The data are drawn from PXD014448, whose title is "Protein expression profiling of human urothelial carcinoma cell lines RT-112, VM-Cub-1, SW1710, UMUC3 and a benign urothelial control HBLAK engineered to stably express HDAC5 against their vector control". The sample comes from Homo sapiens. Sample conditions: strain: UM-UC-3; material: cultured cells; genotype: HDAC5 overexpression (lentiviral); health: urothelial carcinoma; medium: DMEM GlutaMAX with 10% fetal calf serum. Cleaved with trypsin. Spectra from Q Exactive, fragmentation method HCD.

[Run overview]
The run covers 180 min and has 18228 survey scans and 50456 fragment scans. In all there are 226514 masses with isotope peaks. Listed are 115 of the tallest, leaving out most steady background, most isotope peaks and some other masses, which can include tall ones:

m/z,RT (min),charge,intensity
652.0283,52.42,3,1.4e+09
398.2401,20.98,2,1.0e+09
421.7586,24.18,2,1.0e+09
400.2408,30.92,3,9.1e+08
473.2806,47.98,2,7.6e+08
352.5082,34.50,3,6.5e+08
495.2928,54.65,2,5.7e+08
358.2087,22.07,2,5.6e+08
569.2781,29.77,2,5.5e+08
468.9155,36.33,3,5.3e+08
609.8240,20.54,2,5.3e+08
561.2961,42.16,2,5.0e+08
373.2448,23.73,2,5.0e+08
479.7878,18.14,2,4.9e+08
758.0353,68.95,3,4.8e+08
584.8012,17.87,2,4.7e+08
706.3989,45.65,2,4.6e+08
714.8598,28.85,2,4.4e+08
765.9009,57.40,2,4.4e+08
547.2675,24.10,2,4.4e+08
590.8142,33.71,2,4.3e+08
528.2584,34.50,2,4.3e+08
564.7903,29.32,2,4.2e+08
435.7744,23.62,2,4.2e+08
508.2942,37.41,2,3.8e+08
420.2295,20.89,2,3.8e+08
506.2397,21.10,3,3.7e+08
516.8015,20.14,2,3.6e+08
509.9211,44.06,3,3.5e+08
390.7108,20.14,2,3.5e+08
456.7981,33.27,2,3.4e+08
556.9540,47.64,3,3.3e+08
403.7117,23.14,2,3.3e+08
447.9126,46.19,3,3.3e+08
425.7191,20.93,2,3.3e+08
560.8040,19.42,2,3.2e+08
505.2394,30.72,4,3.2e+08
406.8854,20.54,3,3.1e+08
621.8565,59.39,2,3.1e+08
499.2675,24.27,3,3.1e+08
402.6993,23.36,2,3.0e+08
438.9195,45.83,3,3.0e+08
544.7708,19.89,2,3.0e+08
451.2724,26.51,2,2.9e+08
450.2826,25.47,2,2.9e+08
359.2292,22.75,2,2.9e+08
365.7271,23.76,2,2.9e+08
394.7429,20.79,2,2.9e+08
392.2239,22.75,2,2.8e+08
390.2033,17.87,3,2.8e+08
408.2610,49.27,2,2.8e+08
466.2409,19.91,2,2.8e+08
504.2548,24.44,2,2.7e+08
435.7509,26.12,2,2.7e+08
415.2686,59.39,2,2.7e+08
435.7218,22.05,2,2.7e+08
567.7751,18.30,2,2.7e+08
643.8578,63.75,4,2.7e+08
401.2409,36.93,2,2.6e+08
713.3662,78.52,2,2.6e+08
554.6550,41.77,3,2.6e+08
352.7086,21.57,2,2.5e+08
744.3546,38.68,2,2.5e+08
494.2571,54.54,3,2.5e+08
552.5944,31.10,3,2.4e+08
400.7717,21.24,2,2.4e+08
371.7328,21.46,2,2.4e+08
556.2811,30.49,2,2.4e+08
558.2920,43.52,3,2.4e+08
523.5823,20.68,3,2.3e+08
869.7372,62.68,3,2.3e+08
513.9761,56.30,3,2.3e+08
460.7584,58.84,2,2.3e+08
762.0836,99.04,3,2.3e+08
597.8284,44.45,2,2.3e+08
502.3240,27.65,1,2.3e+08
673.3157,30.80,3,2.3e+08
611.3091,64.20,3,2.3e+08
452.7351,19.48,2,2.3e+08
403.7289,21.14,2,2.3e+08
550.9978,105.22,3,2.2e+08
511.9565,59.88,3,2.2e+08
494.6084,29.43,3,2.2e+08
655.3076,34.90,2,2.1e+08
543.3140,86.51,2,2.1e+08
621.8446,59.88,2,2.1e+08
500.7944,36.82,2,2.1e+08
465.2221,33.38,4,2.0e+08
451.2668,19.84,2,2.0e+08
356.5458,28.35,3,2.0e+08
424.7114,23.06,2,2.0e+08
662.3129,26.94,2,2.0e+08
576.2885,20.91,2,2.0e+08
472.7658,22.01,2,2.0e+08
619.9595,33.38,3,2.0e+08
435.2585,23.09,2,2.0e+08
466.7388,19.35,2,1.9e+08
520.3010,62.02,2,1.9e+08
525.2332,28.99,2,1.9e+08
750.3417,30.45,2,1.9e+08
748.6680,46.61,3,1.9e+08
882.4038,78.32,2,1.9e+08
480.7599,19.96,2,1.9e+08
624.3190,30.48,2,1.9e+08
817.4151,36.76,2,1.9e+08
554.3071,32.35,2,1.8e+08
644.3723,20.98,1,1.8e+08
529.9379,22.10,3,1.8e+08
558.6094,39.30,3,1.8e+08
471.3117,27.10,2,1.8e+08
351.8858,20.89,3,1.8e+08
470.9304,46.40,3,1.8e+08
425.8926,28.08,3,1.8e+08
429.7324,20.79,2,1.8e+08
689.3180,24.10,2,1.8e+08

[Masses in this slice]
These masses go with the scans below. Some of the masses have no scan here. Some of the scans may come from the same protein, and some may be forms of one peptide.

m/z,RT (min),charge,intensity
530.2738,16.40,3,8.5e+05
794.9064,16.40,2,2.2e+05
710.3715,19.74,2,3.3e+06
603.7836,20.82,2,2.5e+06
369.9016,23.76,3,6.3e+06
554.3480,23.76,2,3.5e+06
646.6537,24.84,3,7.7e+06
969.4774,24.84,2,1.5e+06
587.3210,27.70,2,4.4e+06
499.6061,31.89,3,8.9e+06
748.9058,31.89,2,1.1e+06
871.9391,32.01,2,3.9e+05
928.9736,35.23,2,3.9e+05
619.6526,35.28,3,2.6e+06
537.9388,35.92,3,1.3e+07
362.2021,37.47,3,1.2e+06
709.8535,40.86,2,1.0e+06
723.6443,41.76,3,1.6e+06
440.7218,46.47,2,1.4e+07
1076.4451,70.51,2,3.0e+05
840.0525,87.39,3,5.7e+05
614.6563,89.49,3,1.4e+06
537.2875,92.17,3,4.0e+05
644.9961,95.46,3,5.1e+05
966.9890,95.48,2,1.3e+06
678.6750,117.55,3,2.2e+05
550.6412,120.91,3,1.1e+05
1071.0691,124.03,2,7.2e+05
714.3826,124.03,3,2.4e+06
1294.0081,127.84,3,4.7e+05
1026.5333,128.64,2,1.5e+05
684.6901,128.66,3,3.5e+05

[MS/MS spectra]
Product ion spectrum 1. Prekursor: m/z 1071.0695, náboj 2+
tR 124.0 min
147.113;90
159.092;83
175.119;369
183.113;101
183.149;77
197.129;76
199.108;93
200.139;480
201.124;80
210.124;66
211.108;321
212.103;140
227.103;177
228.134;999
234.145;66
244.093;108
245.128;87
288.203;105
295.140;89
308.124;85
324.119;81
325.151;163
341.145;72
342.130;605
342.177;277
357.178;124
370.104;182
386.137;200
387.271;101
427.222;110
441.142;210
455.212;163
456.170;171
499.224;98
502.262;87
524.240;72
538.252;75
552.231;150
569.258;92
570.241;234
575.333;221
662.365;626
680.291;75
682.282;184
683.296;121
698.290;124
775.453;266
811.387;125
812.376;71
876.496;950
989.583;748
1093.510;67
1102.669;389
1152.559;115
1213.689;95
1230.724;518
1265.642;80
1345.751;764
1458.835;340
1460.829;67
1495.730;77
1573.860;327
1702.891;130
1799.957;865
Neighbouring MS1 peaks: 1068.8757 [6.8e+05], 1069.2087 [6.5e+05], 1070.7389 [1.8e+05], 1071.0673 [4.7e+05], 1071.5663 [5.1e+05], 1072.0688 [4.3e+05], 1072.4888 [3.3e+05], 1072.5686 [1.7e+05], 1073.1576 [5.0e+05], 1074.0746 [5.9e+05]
Identified fragments:
y1 175.12
y2 288.20
y3 387.27
y5 575.33
y6 662.37
y7 775.45
y8 876.50
y9 989.58
y10 1102.67
y11 1230.72
y12 1345.75
y13 1458.84
y14 1573.86
y15 1702.89
y16 1799.96
b2 228.13
b3 342.18
b6 683.30
b10 1152.56
b11 1265.64
y11-NH3 1213.69
b2-H2O 210.12
b2-NH3 211.11
b3-NH3 325.15
a2 200.14
IS-H2O internal 183.11
PE-CO internal 199.11
IS internal 201.12
NP internal 212.10
PE internal 227.10
DQ internal 244.09
PED-H2O internal 324.12
NPE internal 341.15
PED internal 342.13
IDQ internal 357.18
PEDI internal 455.21
NPED internal 456.17
PEDID internal 570.24
Sequence: NLNPEDIDQLITISGMVIR - 99%
Protein: DNA replication licensing factor MCM4 (MCM4, P33991)

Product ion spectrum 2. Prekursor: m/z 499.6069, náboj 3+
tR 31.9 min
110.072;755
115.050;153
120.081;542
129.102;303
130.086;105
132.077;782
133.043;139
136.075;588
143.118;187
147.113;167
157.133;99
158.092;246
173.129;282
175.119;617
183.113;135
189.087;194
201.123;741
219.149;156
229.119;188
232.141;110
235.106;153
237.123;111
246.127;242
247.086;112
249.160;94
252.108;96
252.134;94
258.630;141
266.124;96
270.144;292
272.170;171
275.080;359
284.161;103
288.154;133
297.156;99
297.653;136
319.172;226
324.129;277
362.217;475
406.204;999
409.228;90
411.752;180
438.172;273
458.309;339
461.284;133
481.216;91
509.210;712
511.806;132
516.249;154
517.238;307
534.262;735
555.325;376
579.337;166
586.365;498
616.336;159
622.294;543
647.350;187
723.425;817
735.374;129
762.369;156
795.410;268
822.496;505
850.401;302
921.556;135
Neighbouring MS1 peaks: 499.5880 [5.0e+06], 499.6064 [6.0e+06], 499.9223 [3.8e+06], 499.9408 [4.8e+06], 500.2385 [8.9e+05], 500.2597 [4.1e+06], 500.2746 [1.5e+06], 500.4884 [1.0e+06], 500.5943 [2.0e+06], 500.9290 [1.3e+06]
Identified fragments:
y1 175.12
y4 458.31
y5 586.37
y6 723.43
y6++ 362.22
y7 822.50
y7++ 411.75
y8 921.56
y8++ 461.28
y9++ 511.81
y10++ 555.33
b2 275.08
y1-NH3 158.09
a2 247.09
STV-H2O internal 270.14
STV internal 288.15
imm. H 110.07
imm. C(cam) 133.04
Sequence: NC(+57.02)ISTVVHQGLIR - 99%
Protein: DNA-dependent protein kinase catalytic subunit (PRKDC, P78527)

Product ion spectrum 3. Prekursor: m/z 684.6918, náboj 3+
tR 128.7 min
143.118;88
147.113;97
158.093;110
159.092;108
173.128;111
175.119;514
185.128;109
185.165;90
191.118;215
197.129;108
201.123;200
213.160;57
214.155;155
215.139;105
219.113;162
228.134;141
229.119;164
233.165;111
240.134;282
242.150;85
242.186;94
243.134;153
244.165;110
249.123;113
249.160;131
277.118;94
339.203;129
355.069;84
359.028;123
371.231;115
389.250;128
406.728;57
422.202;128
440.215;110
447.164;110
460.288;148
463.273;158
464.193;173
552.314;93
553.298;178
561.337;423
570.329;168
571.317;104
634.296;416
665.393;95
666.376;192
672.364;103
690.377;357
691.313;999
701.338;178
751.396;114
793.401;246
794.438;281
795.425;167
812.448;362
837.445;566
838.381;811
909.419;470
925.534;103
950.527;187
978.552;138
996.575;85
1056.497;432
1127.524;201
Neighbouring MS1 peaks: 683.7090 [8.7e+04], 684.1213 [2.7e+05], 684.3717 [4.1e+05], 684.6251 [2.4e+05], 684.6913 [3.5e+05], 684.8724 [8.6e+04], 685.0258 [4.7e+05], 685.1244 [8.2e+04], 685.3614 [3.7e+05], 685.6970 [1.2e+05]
Identified fragments:
y1 175.12
y3 464.19
y5 634.30
y6 691.31
y7 838.38
y8 909.42
y9 1056.50
y10 1127.52
b2 242.15
b6 570.33
b8 812.45
b9 925.53
b10 996.58
y1-NH3 158.09
y3-NH3 447.16
b5-NH3 440.22
b6-H2O 552.31
b6-NH3 553.30
b7-H2O 665.39
b7-NH3 666.38
b8-H2O 794.44
b8-NH3 795.43
b10-H2O 978.55
a2 214.16
LA internal 185.13
AF-CO internal 191.12
LE-CO internal 215.14
AF internal 219.11
GGL internal 228.13
LE internal 243.13
SGLL internal 371.23
Sequence: QLASGLLELAFAFGGLC(+57.02)ER - 99%
Protein: DNA-dependent protein kinase catalytic subunit (PRKDC, P78527)

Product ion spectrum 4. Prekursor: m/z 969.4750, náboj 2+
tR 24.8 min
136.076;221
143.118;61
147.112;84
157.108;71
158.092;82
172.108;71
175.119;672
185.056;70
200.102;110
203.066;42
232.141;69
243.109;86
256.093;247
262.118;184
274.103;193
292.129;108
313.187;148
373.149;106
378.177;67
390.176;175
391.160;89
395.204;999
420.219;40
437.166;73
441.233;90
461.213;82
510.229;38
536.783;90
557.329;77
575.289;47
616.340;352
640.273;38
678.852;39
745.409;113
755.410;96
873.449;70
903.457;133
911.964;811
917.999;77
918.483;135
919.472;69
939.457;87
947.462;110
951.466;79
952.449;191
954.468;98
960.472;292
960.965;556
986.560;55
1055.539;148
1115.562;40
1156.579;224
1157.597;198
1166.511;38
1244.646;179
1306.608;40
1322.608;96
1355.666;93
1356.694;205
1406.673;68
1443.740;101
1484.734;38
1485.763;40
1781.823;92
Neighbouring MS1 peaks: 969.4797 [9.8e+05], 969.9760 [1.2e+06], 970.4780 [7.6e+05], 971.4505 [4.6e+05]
Identified fragments:
y1 175.12
y4 420.22
y6 616.34
y9++ 536.78
y16++ 911.96
b2 203.07
b3 274.10
b4 437.17
b10 1166.51
b11 1322.61
y1-H2O 157.11
y1-NH3 158.09
y7-NH3 755.41
y8-NH3 918.48
y9-NH3 1055.54
y10-NH3 1156.58
y12-NH3 1356.69
y12-NH3++ 678.85
y16-NH3++ 903.46
b2-H2O 185.06
b3-H2O 256.09
precursor-H2O++ 960.47
precursor-NH3++ 960.97
YQ internal 292.13
imm. Y 136.08
Sequence: DSAYQSITHYRPVSASR - 99%
Protein: Emerin (EMD, P50402)

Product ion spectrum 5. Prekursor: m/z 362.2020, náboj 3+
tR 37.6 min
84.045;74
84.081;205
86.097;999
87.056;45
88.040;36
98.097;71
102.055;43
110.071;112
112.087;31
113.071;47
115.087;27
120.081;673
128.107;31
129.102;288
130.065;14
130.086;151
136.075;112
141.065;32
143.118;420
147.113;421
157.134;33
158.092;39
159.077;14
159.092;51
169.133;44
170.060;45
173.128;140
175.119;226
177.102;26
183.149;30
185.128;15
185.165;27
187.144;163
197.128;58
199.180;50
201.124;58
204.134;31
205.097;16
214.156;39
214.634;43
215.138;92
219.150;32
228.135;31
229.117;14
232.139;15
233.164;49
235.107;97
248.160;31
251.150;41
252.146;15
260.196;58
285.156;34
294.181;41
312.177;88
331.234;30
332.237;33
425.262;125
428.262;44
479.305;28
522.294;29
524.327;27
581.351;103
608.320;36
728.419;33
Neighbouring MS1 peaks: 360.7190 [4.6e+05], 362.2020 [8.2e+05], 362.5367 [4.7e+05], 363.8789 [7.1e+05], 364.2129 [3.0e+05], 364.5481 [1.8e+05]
Identified fragments:
y1 175.12
y2 312.18
y3 425.26
y4 524.33
y5 581.35
y6 728.42
y1-NH3 158.09
a1 143.12
a2 214.16
FG-CO internal 177.10
FG internal 205.10
LH internal 251.15
imm. L/I 86.10
imm. D 88.04
imm. H 110.07
imm. R-NH3 112.09
imm. F 120.08
Sequence: (+57.02)-LADFGVLHR - 65% / LAD(+57.02)FGVLHR - 5%
Protein: Threonine--tRNA ligase 1, cytoplasmic (TARS1, P26639), if the peptide is right

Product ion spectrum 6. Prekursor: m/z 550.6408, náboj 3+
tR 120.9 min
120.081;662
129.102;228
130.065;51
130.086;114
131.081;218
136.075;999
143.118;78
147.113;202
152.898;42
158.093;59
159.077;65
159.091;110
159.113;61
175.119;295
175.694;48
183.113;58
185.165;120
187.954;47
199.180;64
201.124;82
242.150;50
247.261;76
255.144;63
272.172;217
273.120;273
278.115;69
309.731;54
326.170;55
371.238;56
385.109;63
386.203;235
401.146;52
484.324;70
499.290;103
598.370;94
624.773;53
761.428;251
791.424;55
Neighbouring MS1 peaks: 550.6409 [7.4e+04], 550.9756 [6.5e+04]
Identified fragments:
y1 175.12
y2 272.17
y3 371.24
y4 484.32
y5 598.37
y6 761.43
b2 273.12
b3 386.20
b4 499.29
y1-NH3 158.09
y2-NH3 255.14
QL internal 242.15
YN internal 278.12
imm. Y 136.08
Sequence: (+57.02)-SQLLQYVYNLVPR - 70%
Protein: DNA replication licensing factor MCM4 (MCM4, P33991), if the peptide is right

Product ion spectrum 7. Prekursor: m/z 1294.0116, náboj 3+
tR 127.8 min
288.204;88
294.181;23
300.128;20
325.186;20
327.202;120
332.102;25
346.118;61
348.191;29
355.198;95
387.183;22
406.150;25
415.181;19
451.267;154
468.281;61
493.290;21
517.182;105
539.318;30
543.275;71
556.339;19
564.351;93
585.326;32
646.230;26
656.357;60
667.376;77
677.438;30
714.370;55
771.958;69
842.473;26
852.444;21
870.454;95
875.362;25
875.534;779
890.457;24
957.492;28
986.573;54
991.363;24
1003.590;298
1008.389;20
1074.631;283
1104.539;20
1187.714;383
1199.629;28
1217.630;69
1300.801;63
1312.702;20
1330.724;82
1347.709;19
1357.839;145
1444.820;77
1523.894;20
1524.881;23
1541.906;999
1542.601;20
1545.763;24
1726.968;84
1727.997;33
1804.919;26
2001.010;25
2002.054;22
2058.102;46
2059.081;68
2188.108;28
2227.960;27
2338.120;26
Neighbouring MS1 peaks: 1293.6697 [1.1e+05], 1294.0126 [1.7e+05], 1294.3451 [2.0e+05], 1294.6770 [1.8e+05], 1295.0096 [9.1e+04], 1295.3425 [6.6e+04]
Identified fragments:
y2 288.20
y3 451.27
y4 564.35
y5 677.44
y7 875.53
y8 1003.59
y9 1074.63
y10 1187.71
y11 1300.80
y12 1357.84
y14 1541.91
y16 1726.97
y20 2058.10
b5 585.33
b6 714.37
b8 870.45
b9 957.49
b11 1217.63
b12 1330.72
b22 2338.12
y8-NH3 986.57
y8-H2O++ 493.29
y14-H2O 1523.89
y14-NH3 1524.88
b8-H2O 852.44
b11-H2O 1199.63
b12-H2O 1312.70
b16-NH3 1804.92
GGGC(+57.02) internal 332.10
C(+57.02)GQ internal 346.12
SFL internal 348.19
PSGI internal 355.20
EEGV internal 415.18
PSGIL internal 468.28
PSGILA internal 539.32
Sequence: DVLKEEGVSFLINTFEGGGC(+57.02)GQPSGILAQPTLLYLR with an M+1 precursor - 85%
Protein: DNA-dependent protein kinase catalytic subunit (PRKDC, P78527)

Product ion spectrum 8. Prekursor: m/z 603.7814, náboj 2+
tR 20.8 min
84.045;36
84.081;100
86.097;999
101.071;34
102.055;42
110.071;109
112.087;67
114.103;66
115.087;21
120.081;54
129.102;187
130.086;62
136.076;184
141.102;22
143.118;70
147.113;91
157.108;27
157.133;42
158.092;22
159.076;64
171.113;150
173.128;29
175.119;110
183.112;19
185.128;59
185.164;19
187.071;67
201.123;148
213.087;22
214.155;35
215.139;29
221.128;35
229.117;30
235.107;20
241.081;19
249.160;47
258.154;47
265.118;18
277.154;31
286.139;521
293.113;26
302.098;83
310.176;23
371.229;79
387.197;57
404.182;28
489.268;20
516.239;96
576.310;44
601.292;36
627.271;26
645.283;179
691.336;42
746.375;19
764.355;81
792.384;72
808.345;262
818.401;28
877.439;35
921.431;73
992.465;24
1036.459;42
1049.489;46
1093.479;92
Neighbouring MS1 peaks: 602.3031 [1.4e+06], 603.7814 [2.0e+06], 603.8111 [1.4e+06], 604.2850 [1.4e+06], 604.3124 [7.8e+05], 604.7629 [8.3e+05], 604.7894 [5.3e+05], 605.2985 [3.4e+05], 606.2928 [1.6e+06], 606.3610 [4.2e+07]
Identified fragments:
y1 175.12
y5 576.31
y6 691.34
y7 792.38
b2 187.07
b3 302.10
y1-H2O 157.11
y1-NH3 158.09
y2-H2O 258.15
y3-NH3 387.20
a2 159.08
imm. Q-NH3 84.05
imm. L/I 86.10
imm. Q 101.07
imm. R-NH3 112.09
Sequence: DADLTDTAQTR - 99%
Protein: GDP-L-fucose synthase (GFUS, Q13630)

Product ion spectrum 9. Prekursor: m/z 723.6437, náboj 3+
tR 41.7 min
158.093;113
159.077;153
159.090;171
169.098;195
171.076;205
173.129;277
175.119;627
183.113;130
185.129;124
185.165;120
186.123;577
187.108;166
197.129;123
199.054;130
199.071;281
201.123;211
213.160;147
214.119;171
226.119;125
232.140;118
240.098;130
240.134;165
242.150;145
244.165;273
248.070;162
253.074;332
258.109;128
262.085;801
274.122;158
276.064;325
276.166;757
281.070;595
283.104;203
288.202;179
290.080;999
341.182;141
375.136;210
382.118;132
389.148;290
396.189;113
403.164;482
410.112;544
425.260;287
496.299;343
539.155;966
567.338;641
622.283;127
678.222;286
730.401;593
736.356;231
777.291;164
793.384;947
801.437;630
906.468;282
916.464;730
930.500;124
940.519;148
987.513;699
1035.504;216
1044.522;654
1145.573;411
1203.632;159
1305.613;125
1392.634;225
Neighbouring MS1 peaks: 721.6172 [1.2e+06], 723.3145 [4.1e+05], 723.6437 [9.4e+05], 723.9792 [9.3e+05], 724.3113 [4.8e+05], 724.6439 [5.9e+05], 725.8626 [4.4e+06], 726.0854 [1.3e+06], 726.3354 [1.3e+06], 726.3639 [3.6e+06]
Identified fragments:
y1 175.12
y2 288.20
y3 425.26
y4 496.30
y5 567.34
y6 730.40
y7 801.44
y8 916.46
y10 1044.52
y11 1145.57
y12 1305.61
y13 1392.63
b2 290.08
b3 403.16
b5 678.22
b6 777.29
y1-NH3 158.09
a2 262.09
TG internal 159.08
VS-H2O internal 169.10
VS internal 187.11
SC(+57.02) internal 248.07
ADA internal 258.11
LC(+57.02) internal 274.12
C(+57.02)D internal 276.06
C(+57.02)DV internal 375.14
LC(+57.02)D internal 389.15
Sequence: C(+57.02)ELC(+57.02)DVSC(+57.02)TGADAYAAHIR - 99%
Protein: Zinc finger RNA-binding protein (ZFR, Q96KR1)

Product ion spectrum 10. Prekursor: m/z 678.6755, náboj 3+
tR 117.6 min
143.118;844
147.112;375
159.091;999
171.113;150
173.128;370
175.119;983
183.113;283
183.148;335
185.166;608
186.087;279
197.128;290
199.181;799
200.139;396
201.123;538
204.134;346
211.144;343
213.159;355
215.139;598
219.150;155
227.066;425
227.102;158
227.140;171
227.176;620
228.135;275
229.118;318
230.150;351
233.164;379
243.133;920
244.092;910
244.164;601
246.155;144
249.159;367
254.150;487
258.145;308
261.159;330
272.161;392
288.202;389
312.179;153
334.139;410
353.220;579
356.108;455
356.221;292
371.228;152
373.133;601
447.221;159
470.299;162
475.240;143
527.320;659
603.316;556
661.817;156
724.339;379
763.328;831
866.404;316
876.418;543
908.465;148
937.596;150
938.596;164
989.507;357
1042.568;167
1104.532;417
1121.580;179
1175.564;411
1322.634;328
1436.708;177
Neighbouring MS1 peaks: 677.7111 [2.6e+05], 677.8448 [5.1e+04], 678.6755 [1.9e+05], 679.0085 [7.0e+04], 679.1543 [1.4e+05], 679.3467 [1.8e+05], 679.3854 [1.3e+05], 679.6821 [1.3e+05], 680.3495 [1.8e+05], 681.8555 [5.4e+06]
Identified fragments:
y1 175.12
y2 312.18
y3 475.24
y5 763.33
y6 876.42
y7 989.51
y8 1104.53
y9 1175.56
y10 1322.63
y10++ 661.82
b2 244.09
b3 373.13
b2-NH3 227.07
b3-NH3 356.11
FAD internal 334.14
ELI internal 356.22
LFAD internal 447.22
Sequence: DQELILFADLLC(+57.02)QYHR - 99%
Protein: Mediator of DNA damage checkpoint protein 1 (MDC1, Q14676)

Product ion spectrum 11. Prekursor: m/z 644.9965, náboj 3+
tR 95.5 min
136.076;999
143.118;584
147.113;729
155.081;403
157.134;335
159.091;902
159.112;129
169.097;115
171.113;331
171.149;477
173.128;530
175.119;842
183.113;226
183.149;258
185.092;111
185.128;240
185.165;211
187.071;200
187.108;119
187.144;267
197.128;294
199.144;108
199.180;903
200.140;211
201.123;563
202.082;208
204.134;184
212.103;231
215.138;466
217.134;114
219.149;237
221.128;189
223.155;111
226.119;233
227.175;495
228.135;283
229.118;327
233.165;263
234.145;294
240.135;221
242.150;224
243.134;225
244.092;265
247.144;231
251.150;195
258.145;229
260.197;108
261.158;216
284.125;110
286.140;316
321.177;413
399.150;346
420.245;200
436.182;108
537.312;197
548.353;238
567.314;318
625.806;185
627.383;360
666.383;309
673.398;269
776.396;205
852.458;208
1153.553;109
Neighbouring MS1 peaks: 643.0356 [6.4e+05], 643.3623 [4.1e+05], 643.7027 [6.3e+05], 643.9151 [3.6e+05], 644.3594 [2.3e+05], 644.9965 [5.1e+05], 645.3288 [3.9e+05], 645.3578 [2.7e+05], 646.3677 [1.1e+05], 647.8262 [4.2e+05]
Identified fragments:
y1 147.11
y2 234.15
y3 321.18
y4 420.25
y5 567.31
y6 666.38
y7 852.46
y10 1153.55
y11++ 625.81
b2 199.14
a2 171.15
AGL internal 242.15
ADG internal 244.09
PGE internal 284.13
VAD internal 286.14
PGED internal 399.15
imm. W 159.09
Sequence: VVADGAGLPGEDWVFVSSK - 99%
Protein: GDP-L-fucose synthase (GFUS, Q13630)

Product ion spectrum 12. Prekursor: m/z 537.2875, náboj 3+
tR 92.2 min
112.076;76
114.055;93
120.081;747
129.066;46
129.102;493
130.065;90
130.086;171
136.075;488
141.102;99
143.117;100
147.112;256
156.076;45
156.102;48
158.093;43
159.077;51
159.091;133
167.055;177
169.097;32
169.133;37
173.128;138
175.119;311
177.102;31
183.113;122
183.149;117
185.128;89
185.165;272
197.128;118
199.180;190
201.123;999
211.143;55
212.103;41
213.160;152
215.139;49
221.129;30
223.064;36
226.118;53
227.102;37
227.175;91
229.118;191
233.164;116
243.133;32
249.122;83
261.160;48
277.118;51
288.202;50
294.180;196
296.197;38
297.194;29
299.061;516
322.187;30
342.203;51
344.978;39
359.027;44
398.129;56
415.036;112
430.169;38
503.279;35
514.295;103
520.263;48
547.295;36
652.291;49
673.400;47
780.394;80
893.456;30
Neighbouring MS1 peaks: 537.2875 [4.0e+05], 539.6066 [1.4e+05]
Identified fragments:
y1 147.11
y2 294.18
y5 652.29
y6 780.39
b2 229.12
b3 342.20
y1-H2O 129.10
y1-NH3 130.09
a2 201.12
imm. F 120.08
Sequence: DIIVEFIKNEDFK - 99%
Protein: Pre-mRNA-splicing factor 38A (PRPF38A, Q8NAV1)

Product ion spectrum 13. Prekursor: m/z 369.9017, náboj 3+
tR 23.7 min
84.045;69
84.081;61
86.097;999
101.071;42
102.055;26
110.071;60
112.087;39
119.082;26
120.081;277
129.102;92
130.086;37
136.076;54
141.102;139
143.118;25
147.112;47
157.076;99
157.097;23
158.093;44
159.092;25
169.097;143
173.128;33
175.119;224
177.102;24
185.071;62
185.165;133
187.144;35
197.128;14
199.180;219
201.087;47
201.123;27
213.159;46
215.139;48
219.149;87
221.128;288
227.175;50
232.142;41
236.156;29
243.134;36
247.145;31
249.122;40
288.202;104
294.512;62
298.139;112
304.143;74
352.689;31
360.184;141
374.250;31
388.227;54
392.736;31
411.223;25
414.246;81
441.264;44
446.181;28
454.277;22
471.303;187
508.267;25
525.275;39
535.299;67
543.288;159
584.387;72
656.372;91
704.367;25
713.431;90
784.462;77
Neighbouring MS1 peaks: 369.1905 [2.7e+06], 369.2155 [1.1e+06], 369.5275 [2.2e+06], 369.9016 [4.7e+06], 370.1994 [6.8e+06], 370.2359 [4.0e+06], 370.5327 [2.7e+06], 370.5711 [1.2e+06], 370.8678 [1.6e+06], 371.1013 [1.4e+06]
Identified fragments:
y1 175.12
y3 374.25
y4 471.30
y4++ 236.16
y5 584.39
y6 713.43
y7 784.46
y7++ 392.74
y8++ 441.26
y8+++ 294.51
b2 227.18
y1-NH3 158.09
y4-NH3 454.28
a2 199.18
PAE internal 298.14
LPAE internal 411.22
imm. E-H2O 84.05
imm. K-NH3 84.08
imm. L/I 86.10
imm. E 102.06
imm. R-NH3 112.09
Sequence: LLPAELPAKR - 99%
Protein: DNA-dependent protein kinase catalytic subunit (PRKDC, P78527)

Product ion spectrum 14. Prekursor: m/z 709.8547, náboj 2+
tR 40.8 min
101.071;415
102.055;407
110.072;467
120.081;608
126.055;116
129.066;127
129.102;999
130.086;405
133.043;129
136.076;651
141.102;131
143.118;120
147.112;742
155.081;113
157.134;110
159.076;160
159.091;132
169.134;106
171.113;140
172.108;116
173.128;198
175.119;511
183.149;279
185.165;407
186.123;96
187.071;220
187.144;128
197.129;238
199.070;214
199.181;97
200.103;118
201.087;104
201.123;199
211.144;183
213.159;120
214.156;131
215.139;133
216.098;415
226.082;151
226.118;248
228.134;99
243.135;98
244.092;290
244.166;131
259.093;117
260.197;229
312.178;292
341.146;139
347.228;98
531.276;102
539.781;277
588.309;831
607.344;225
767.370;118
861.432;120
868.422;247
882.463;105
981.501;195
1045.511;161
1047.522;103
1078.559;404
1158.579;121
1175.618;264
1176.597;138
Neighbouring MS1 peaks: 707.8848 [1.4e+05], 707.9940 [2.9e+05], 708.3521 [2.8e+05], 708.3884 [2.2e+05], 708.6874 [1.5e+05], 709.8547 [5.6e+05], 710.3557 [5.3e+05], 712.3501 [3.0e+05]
Identified fragments:
y1 147.11
y2 260.20
y3 347.23
y5 607.34
y6 767.37
y7 868.42
y8 981.50
y9 1078.56
y9++ 539.78
y10 1175.62
y10++ 588.31
b2 244.09
b3 341.15
y1-H2O 129.10
y1-NH3 130.09
y10-NH3 1158.58
b2-H2O 226.08
a2 216.10
imm. E 102.06
imm. C(cam) 133.04
imm. Y 136.08
Sequence: NEPPLTC(+57.02)PYSLK - 99%
Protein: Translocation protein SEC63 homolog (SEC63, Q9UGP8)

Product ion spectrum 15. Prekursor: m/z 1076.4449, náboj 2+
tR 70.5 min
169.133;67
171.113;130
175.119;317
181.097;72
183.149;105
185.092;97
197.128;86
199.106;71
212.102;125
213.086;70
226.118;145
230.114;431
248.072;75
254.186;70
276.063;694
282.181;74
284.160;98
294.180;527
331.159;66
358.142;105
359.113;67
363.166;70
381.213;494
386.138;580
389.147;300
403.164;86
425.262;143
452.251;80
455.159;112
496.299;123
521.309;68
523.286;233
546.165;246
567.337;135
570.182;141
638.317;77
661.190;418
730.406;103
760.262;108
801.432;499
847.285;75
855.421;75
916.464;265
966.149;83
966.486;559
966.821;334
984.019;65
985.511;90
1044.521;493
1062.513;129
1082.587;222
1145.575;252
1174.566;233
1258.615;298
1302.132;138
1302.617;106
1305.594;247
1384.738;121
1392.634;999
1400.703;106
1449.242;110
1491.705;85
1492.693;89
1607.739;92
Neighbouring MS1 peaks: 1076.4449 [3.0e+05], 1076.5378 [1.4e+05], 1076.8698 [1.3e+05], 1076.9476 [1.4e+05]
Against scan 9, the neutral mass is about 17.03 Da lighter. Recurring here: scan 9's y5, y6, y7, y8, y10, y11, y12 and y13. Moved by the same mass: scan 9's b3 to 386.14, b5 to 661.19, b6 to 760.26.
Identified fragments:
y1 175.12
y3 425.26
y4 496.30
y5 567.34
y6 730.41
y7 801.43
y8 916.46
y10 1044.52
y11 1145.58
y12 1305.59
y13 1392.63
y14 1491.71
b3 386.14
b4 546.17
b5 661.19
b6 760.26
b7 847.29
a3 358.14
TGA-H2O internal 212.10
TGA internal 230.11
SC(+57.02) internal 248.07
C(+57.02)D internal 276.06
LC(+57.02)D internal 389.15
ELC(+57.02) internal 403.16
Sequence: C(+39.99)ELC(+57.02)DVSC(+57.02)TGADAYAAHIR - 70%
Protein: Zinc finger RNA-binding protein (ZFR, Q96KR1), if the peptide is right

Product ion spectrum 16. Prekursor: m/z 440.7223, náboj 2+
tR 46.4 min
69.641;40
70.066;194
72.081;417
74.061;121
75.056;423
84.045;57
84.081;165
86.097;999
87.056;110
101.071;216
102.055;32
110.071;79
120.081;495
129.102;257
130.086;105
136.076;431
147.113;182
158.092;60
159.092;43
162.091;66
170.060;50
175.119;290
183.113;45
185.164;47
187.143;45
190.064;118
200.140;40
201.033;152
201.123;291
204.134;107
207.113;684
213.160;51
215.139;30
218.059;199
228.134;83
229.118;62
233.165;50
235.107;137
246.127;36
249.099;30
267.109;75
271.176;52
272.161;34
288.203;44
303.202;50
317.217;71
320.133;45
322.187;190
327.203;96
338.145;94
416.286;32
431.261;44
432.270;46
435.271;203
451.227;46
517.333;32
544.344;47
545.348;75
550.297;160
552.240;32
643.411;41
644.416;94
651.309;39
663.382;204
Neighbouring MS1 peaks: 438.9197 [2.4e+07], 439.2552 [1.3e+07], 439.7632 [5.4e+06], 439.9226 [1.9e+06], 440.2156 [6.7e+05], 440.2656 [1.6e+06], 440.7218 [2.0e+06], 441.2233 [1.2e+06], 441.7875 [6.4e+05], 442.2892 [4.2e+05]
Identified fragments:
y1 175.12
y2 288.20
y3 435.27
y4 550.30
y5 663.38
b2 218.06
y1-NH3 158.09
y2-NH3 271.18
a2 190.06
imm. L/I 86.10
imm. F 120.08
Sequence: GC(+57.02)LDFLR - 99%
Protein: Threonine--tRNA ligase 1, cytoplasmic (TARS1, P26639)

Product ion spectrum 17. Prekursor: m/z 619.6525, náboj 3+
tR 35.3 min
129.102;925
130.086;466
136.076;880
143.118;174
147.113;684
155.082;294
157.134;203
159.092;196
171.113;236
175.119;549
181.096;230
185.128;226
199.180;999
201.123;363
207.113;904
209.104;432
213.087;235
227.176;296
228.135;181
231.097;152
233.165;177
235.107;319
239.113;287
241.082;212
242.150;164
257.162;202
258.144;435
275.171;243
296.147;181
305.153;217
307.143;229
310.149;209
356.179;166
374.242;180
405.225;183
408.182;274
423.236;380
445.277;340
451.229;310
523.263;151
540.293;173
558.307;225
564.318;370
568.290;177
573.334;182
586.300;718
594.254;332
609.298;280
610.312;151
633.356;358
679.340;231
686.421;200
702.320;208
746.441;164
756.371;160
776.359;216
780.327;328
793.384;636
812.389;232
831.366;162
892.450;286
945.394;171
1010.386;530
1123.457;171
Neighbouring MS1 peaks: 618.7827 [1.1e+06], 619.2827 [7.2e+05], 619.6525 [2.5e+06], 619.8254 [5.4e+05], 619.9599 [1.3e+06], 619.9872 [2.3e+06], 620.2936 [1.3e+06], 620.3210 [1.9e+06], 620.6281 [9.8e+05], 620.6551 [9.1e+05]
Identified fragments:
y1 147.11
y2 275.17
y3 374.24
y4 445.28
y5 573.33
y6 686.42
b2 209.10
b3 310.15
b4 423.24
b5 586.30
y1-H2O 129.10
y1-NH3 130.09
y2-H2O 257.16
y2-NH3 258.14
b4-H2O 405.23
b5-H2O 568.29
a5 558.31
imm. Y 136.08
Sequence: HATIYPTEEELQAVQK - 99%
Protein: Zinc finger RNA-binding protein (ZFR, Q96KR1)

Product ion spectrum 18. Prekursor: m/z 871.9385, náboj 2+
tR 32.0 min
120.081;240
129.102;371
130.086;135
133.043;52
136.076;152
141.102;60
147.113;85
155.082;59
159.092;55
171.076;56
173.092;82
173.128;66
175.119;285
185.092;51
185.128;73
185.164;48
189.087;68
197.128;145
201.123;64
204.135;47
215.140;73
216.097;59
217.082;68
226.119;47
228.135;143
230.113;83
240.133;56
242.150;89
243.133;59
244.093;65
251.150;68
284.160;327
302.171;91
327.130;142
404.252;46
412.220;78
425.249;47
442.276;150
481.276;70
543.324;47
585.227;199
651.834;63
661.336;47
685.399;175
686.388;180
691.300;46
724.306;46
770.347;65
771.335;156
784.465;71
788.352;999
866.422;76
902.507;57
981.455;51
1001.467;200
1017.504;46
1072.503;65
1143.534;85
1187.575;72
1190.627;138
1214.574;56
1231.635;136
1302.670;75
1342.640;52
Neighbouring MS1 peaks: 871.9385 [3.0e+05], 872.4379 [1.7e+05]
Identified fragments:
y1 147.11
y2 204.14
y8 691.30
y9 788.35
y12 1001.47
y13 1072.50
y14 1143.53
y15 1214.57
y16 1342.64
b2 189.09
b3 302.17
y1-H2O 129.10
y1-NH3 130.09
y9-H2O 770.35
y9-NH3 771.34
b2-H2O 171.08
b3-H2O 284.16
Sequence: TSIVQAAAGGVPGGGSNN(+0.98)GK - 90% / TSIVQAAAGGVPGGGSN(+0.98)NGK - 5%
Protein: PDZ and LIM domain protein 7 (PDLIM7, Q9NR12)

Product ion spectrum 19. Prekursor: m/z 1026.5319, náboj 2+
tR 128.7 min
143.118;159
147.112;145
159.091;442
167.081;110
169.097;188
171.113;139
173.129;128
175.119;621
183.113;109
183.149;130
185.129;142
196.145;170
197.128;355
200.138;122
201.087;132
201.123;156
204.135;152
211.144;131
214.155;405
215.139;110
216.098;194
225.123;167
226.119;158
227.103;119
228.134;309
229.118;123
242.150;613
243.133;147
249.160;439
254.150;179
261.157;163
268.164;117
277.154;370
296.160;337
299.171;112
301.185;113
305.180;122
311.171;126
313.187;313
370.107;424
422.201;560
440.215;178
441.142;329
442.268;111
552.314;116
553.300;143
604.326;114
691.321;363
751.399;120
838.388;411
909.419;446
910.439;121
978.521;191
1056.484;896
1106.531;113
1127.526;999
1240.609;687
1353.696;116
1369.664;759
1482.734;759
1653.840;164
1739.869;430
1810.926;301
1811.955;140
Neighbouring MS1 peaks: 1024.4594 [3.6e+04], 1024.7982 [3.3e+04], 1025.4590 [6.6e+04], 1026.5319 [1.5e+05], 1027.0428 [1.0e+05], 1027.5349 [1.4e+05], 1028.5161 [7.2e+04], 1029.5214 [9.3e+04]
Same neutral mass as scan 3, at another charge and at about the same time. Shared peaks include that scan's b2, y1, y6, y7, y8, y9 and y10.
Identified fragments:
y1 175.12
y6 691.32
y7 838.39
y8 909.42
y9 1056.48
y10 1127.53
y11 1240.61
y12 1369.66
y13 1482.73
y16 1739.87
y17 1810.93
b2 242.15
b3 313.19
b2-NH3 225.12
b3-NH3 296.16
b5-NH3 440.22
b6-H2O 552.31
b6-NH3 553.30
a2 214.16
GL-CO internal 143.12
GL internal 171.11
LA internal 185.13
LE-CO internal 215.14
ASG internal 216.10
GGL internal 228.13
LE internal 243.13
Sequence: QLASGLLELAFAFGGLC(+57.02)ER - 99%
Protein: DNA-dependent protein kinase catalytic subunit (PRKDC, P78527)

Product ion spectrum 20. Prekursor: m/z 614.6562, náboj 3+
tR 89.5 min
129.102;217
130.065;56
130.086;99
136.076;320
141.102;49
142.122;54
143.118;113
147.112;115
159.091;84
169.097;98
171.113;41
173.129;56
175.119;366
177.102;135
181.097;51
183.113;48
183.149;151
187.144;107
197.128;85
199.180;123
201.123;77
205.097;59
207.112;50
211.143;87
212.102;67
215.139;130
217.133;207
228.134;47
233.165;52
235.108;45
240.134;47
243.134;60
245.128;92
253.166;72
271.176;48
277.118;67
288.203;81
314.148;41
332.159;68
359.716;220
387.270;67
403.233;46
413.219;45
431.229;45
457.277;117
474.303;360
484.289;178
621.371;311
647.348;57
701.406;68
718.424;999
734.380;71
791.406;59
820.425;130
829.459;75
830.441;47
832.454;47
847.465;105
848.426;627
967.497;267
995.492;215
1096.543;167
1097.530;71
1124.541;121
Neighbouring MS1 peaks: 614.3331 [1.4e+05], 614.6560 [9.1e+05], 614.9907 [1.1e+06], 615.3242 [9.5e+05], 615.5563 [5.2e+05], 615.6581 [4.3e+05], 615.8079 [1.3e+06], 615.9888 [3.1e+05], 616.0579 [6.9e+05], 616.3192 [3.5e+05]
Identified fragments:
y1 175.12
y2 288.20
y3 387.27
y4 474.30
y5 621.37
y6 718.42
y6++ 359.72
y7 847.47
b4 484.29
b5 647.35
b6 734.38
b7 791.41
b8 848.43
b9 995.49
b10 1124.54
y2-NH3 271.18
y4-NH3 457.28
y6-NH3 701.41
y7-H2O 829.46
y7-NH3 830.44
b2-NH3 253.17
a8 820.43
a9 967.50
a10 1096.54
GF-CO internal 177.10
GF internal 205.10
FS-CO internal 207.11
PF-CO internal 217.13
FS internal 235.11
PF internal 245.13
FE internal 277.12
PFS-H2O internal 314.15
PFS internal 332.16
PFSV internal 431.23
imm. Y 136.08
Sequence: LRVDYSGGFEPFSVLR - 99%
Protein: Double-strand break repair protein MRE11 (MRE11, P49959)

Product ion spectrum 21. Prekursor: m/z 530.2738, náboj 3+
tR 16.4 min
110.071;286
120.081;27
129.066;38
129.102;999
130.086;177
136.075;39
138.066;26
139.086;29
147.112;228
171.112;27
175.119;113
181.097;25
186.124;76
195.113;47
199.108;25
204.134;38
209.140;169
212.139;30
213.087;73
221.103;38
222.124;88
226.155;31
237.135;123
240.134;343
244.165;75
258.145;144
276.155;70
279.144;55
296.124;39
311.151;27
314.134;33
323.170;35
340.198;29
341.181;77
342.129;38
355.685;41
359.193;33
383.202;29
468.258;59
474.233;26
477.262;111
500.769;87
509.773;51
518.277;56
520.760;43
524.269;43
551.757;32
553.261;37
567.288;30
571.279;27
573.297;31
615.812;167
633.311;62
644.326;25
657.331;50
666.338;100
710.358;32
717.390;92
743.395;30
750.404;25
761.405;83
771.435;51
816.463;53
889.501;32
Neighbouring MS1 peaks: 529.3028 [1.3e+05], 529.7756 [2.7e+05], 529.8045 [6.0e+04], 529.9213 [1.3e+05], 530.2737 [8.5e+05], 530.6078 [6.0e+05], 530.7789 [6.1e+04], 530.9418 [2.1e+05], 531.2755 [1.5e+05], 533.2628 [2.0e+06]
Identified fragments:
y1 147.11
y2 276.16
y4 518.28
y5 633.31
b11++ 657.33
y1-H2O 129.10
y1-NH3 130.09
y2-H2O 258.15
b2-NH3 240.13
b2-H2O++ 120.08
precursor-H2O+++ 524.27
Sequence: KQQEETLVDEIEK - 90%
Protein: Structural maintenance of chromosomes protein 1B (SMC1B, Q8NDV3)

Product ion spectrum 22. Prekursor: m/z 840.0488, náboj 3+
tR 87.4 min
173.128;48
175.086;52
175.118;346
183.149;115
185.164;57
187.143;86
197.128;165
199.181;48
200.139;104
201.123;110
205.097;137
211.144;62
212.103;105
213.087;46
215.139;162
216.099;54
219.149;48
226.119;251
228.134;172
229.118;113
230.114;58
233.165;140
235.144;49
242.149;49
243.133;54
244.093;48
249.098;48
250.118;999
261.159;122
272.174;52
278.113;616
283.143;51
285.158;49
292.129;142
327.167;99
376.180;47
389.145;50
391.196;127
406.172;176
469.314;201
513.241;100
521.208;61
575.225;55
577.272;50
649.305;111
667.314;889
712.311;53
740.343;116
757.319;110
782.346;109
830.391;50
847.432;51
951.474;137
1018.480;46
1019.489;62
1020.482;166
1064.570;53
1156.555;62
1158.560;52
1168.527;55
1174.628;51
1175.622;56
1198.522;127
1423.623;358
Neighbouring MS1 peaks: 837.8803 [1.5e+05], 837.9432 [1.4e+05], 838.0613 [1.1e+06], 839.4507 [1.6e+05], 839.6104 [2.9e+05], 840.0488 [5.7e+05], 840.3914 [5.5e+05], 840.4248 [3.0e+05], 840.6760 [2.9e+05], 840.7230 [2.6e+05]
Identified fragments:
y3 376.18
y4 513.24
y6 667.31
y7 782.35
y10 1198.52
y12 1423.62
y12++ 712.31
b2 278.11
b3 391.20
b4 577.27
y6-H2O 649.31
a2 250.12
IP-CO internal 183.15
IP internal 211.14
QT-H2O internal 212.10
DP internal 213.09
PQ internal 226.12
QT internal 230.11
GAI internal 242.15
YGA internal 292.13
PQT internal 327.17
NYGA internal 406.17
PGHND internal 521.21
PQTWED internal 757.32
Sequence: (+57.02)-GYIWNYGAIPQTWEDPGHNDK - 40%
Protein: Inorganic pyrophosphatase (PPA1, Q15181), if the peptide is right

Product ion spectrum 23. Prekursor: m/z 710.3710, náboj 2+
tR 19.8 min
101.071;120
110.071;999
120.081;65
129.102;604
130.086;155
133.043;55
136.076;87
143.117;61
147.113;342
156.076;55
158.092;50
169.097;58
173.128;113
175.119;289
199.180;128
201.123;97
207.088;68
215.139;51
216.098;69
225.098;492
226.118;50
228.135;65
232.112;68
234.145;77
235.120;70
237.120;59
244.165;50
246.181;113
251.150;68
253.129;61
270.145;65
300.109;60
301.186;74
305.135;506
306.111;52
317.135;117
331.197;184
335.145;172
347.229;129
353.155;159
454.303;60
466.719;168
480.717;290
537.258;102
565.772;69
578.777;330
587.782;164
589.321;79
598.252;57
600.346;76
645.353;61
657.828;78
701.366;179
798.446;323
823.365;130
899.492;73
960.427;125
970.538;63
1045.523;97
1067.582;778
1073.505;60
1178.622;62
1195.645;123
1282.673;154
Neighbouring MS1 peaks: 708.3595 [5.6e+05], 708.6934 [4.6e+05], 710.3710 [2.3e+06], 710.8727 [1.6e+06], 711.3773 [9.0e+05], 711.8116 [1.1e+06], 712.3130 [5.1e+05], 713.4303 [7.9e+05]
Identified fragments:
y1 175.12
y5 600.35
y7 798.45
y8 899.49
y9 970.54
y10 1067.58
y11 1195.65
y12 1282.67
b2 225.10
b3 353.16
y1-NH3 158.09
y11-NH3 1178.62
y11-H2O++ 589.32
b2-H2O 207.09
b3-H2O 335.15
precursor-H2O++ 701.37
PA internal 169.10
SQ internal 216.10
QP internal 226.12
PAT internal 270.15
imm. Q 101.07
imm. H 110.07
Sequence: HSQPATPTPLQSR - 99%
Protein: PDZ and LIM domain protein 7 (PDLIM7, Q9NR12)

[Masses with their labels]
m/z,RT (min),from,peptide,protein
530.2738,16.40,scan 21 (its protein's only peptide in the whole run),KQQEETLVDEIEK,SMC1B (rests on one peptide)
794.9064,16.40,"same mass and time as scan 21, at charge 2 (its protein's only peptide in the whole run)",KQQEETLVDEIEK,SMC1B (rests on one peptide)
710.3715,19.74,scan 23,HSQPATPTPLQSR,PDLIM7
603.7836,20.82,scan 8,DADLTDTAQTR,GFUS
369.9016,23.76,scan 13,LLPAELPAKR,PRKDC
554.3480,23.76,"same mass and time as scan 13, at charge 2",LLPAELPAKR,PRKDC
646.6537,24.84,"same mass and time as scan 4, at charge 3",DSAYQSITHYRPVSASR,EMD
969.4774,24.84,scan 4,DSAYQSITHYRPVSASR,EMD
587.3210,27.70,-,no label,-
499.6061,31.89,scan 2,NC(+57.02)ISTVVHQGLIR,PRKDC
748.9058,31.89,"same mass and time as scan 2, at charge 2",NC(+57.02)ISTVVHQGLIR,PRKDC
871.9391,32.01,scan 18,TSIVQAAAGGVPGGGSNN(+0.98)GK (site uncertain),PDLIM7
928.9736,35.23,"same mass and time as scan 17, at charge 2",HATIYPTEEELQAVQK,ZFR
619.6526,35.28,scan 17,HATIYPTEEELQAVQK,ZFR
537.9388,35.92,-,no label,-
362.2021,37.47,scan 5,(+57.02)-LADFGVLHR (uncertain),"TARS1, if the peptide is right"
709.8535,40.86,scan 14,NEPPLTC(+57.02)PYSLK,SEC63
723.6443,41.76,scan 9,C(+57.02)ELC(+57.02)DVSC(+57.02)TGADAYAAHIR,ZFR
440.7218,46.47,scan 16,GC(+57.02)LDFLR,TARS1
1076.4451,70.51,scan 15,C(+39.99)ELC(+57.02)DVSC(+57.02)TGADAYAAHIR (uncertain),"ZFR, if the peptide is right"
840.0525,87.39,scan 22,(+57.02)-GYIWNYGAIPQTWEDPGHNDK (only a guess),"PPA1, if the peptide is right"
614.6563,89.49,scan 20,LRVDYSGGFEPFSVLR,MRE11
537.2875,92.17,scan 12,DIIVEFIKNEDFK,PRPF38A
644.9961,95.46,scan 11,VVADGAGLPGEDWVFVSSK,GFUS
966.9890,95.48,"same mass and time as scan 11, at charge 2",VVADGAGLPGEDWVFVSSK,GFUS
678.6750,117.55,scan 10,DQELILFADLLC(+57.02)QYHR,MDC1
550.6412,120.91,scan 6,(+57.02)-SQLLQYVYNLVPR (uncertain),"MCM4, if the peptide is right"
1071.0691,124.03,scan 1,NLNPEDIDQLITISGMVIR,MCM4
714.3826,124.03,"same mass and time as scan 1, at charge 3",NLNPEDIDQLITISGMVIR,MCM4
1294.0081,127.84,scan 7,DVLKEEGVSFLINTFEGGGC(+57.02)GQPSGILAQPTLLYLR with an M+1 precursor,PRKDC
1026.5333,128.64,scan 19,QLASGLLELAFAFGGLC(+57.02)ER,PRKDC
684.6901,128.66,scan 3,QLASGLLELAFAFGGLC(+57.02)ER,PRKDC

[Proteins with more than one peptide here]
- Scans 2, 3, 7, 13 and 19: 4 peptides of DNA-dependent protein kinase catalytic subunit (PRKDC, P78527). These scans cover residues 477-489, 1210-1245, 1509-1527 and 2900-2909 of its 4128 residues.
- Scans 8 and 11: 2 peptides of GDP-L-fucose synthase (GFUS, Q13630). These scans cover residues 26-55 of its 321 residues.
- Scans 9 and 17: 2 peptides of Zinc finger RNA-binding protein (ZFR, Q96KR1). These scans cover residues 384-402 and 731-746 of its 1074 residues. Scan 15 may belong here too.
- Scans 18 and 23: 2 peptides of PDZ and LIM domain protein 7 (PDLIM7, Q9NR12). These scans cover residues 246-278 of its 457 residues.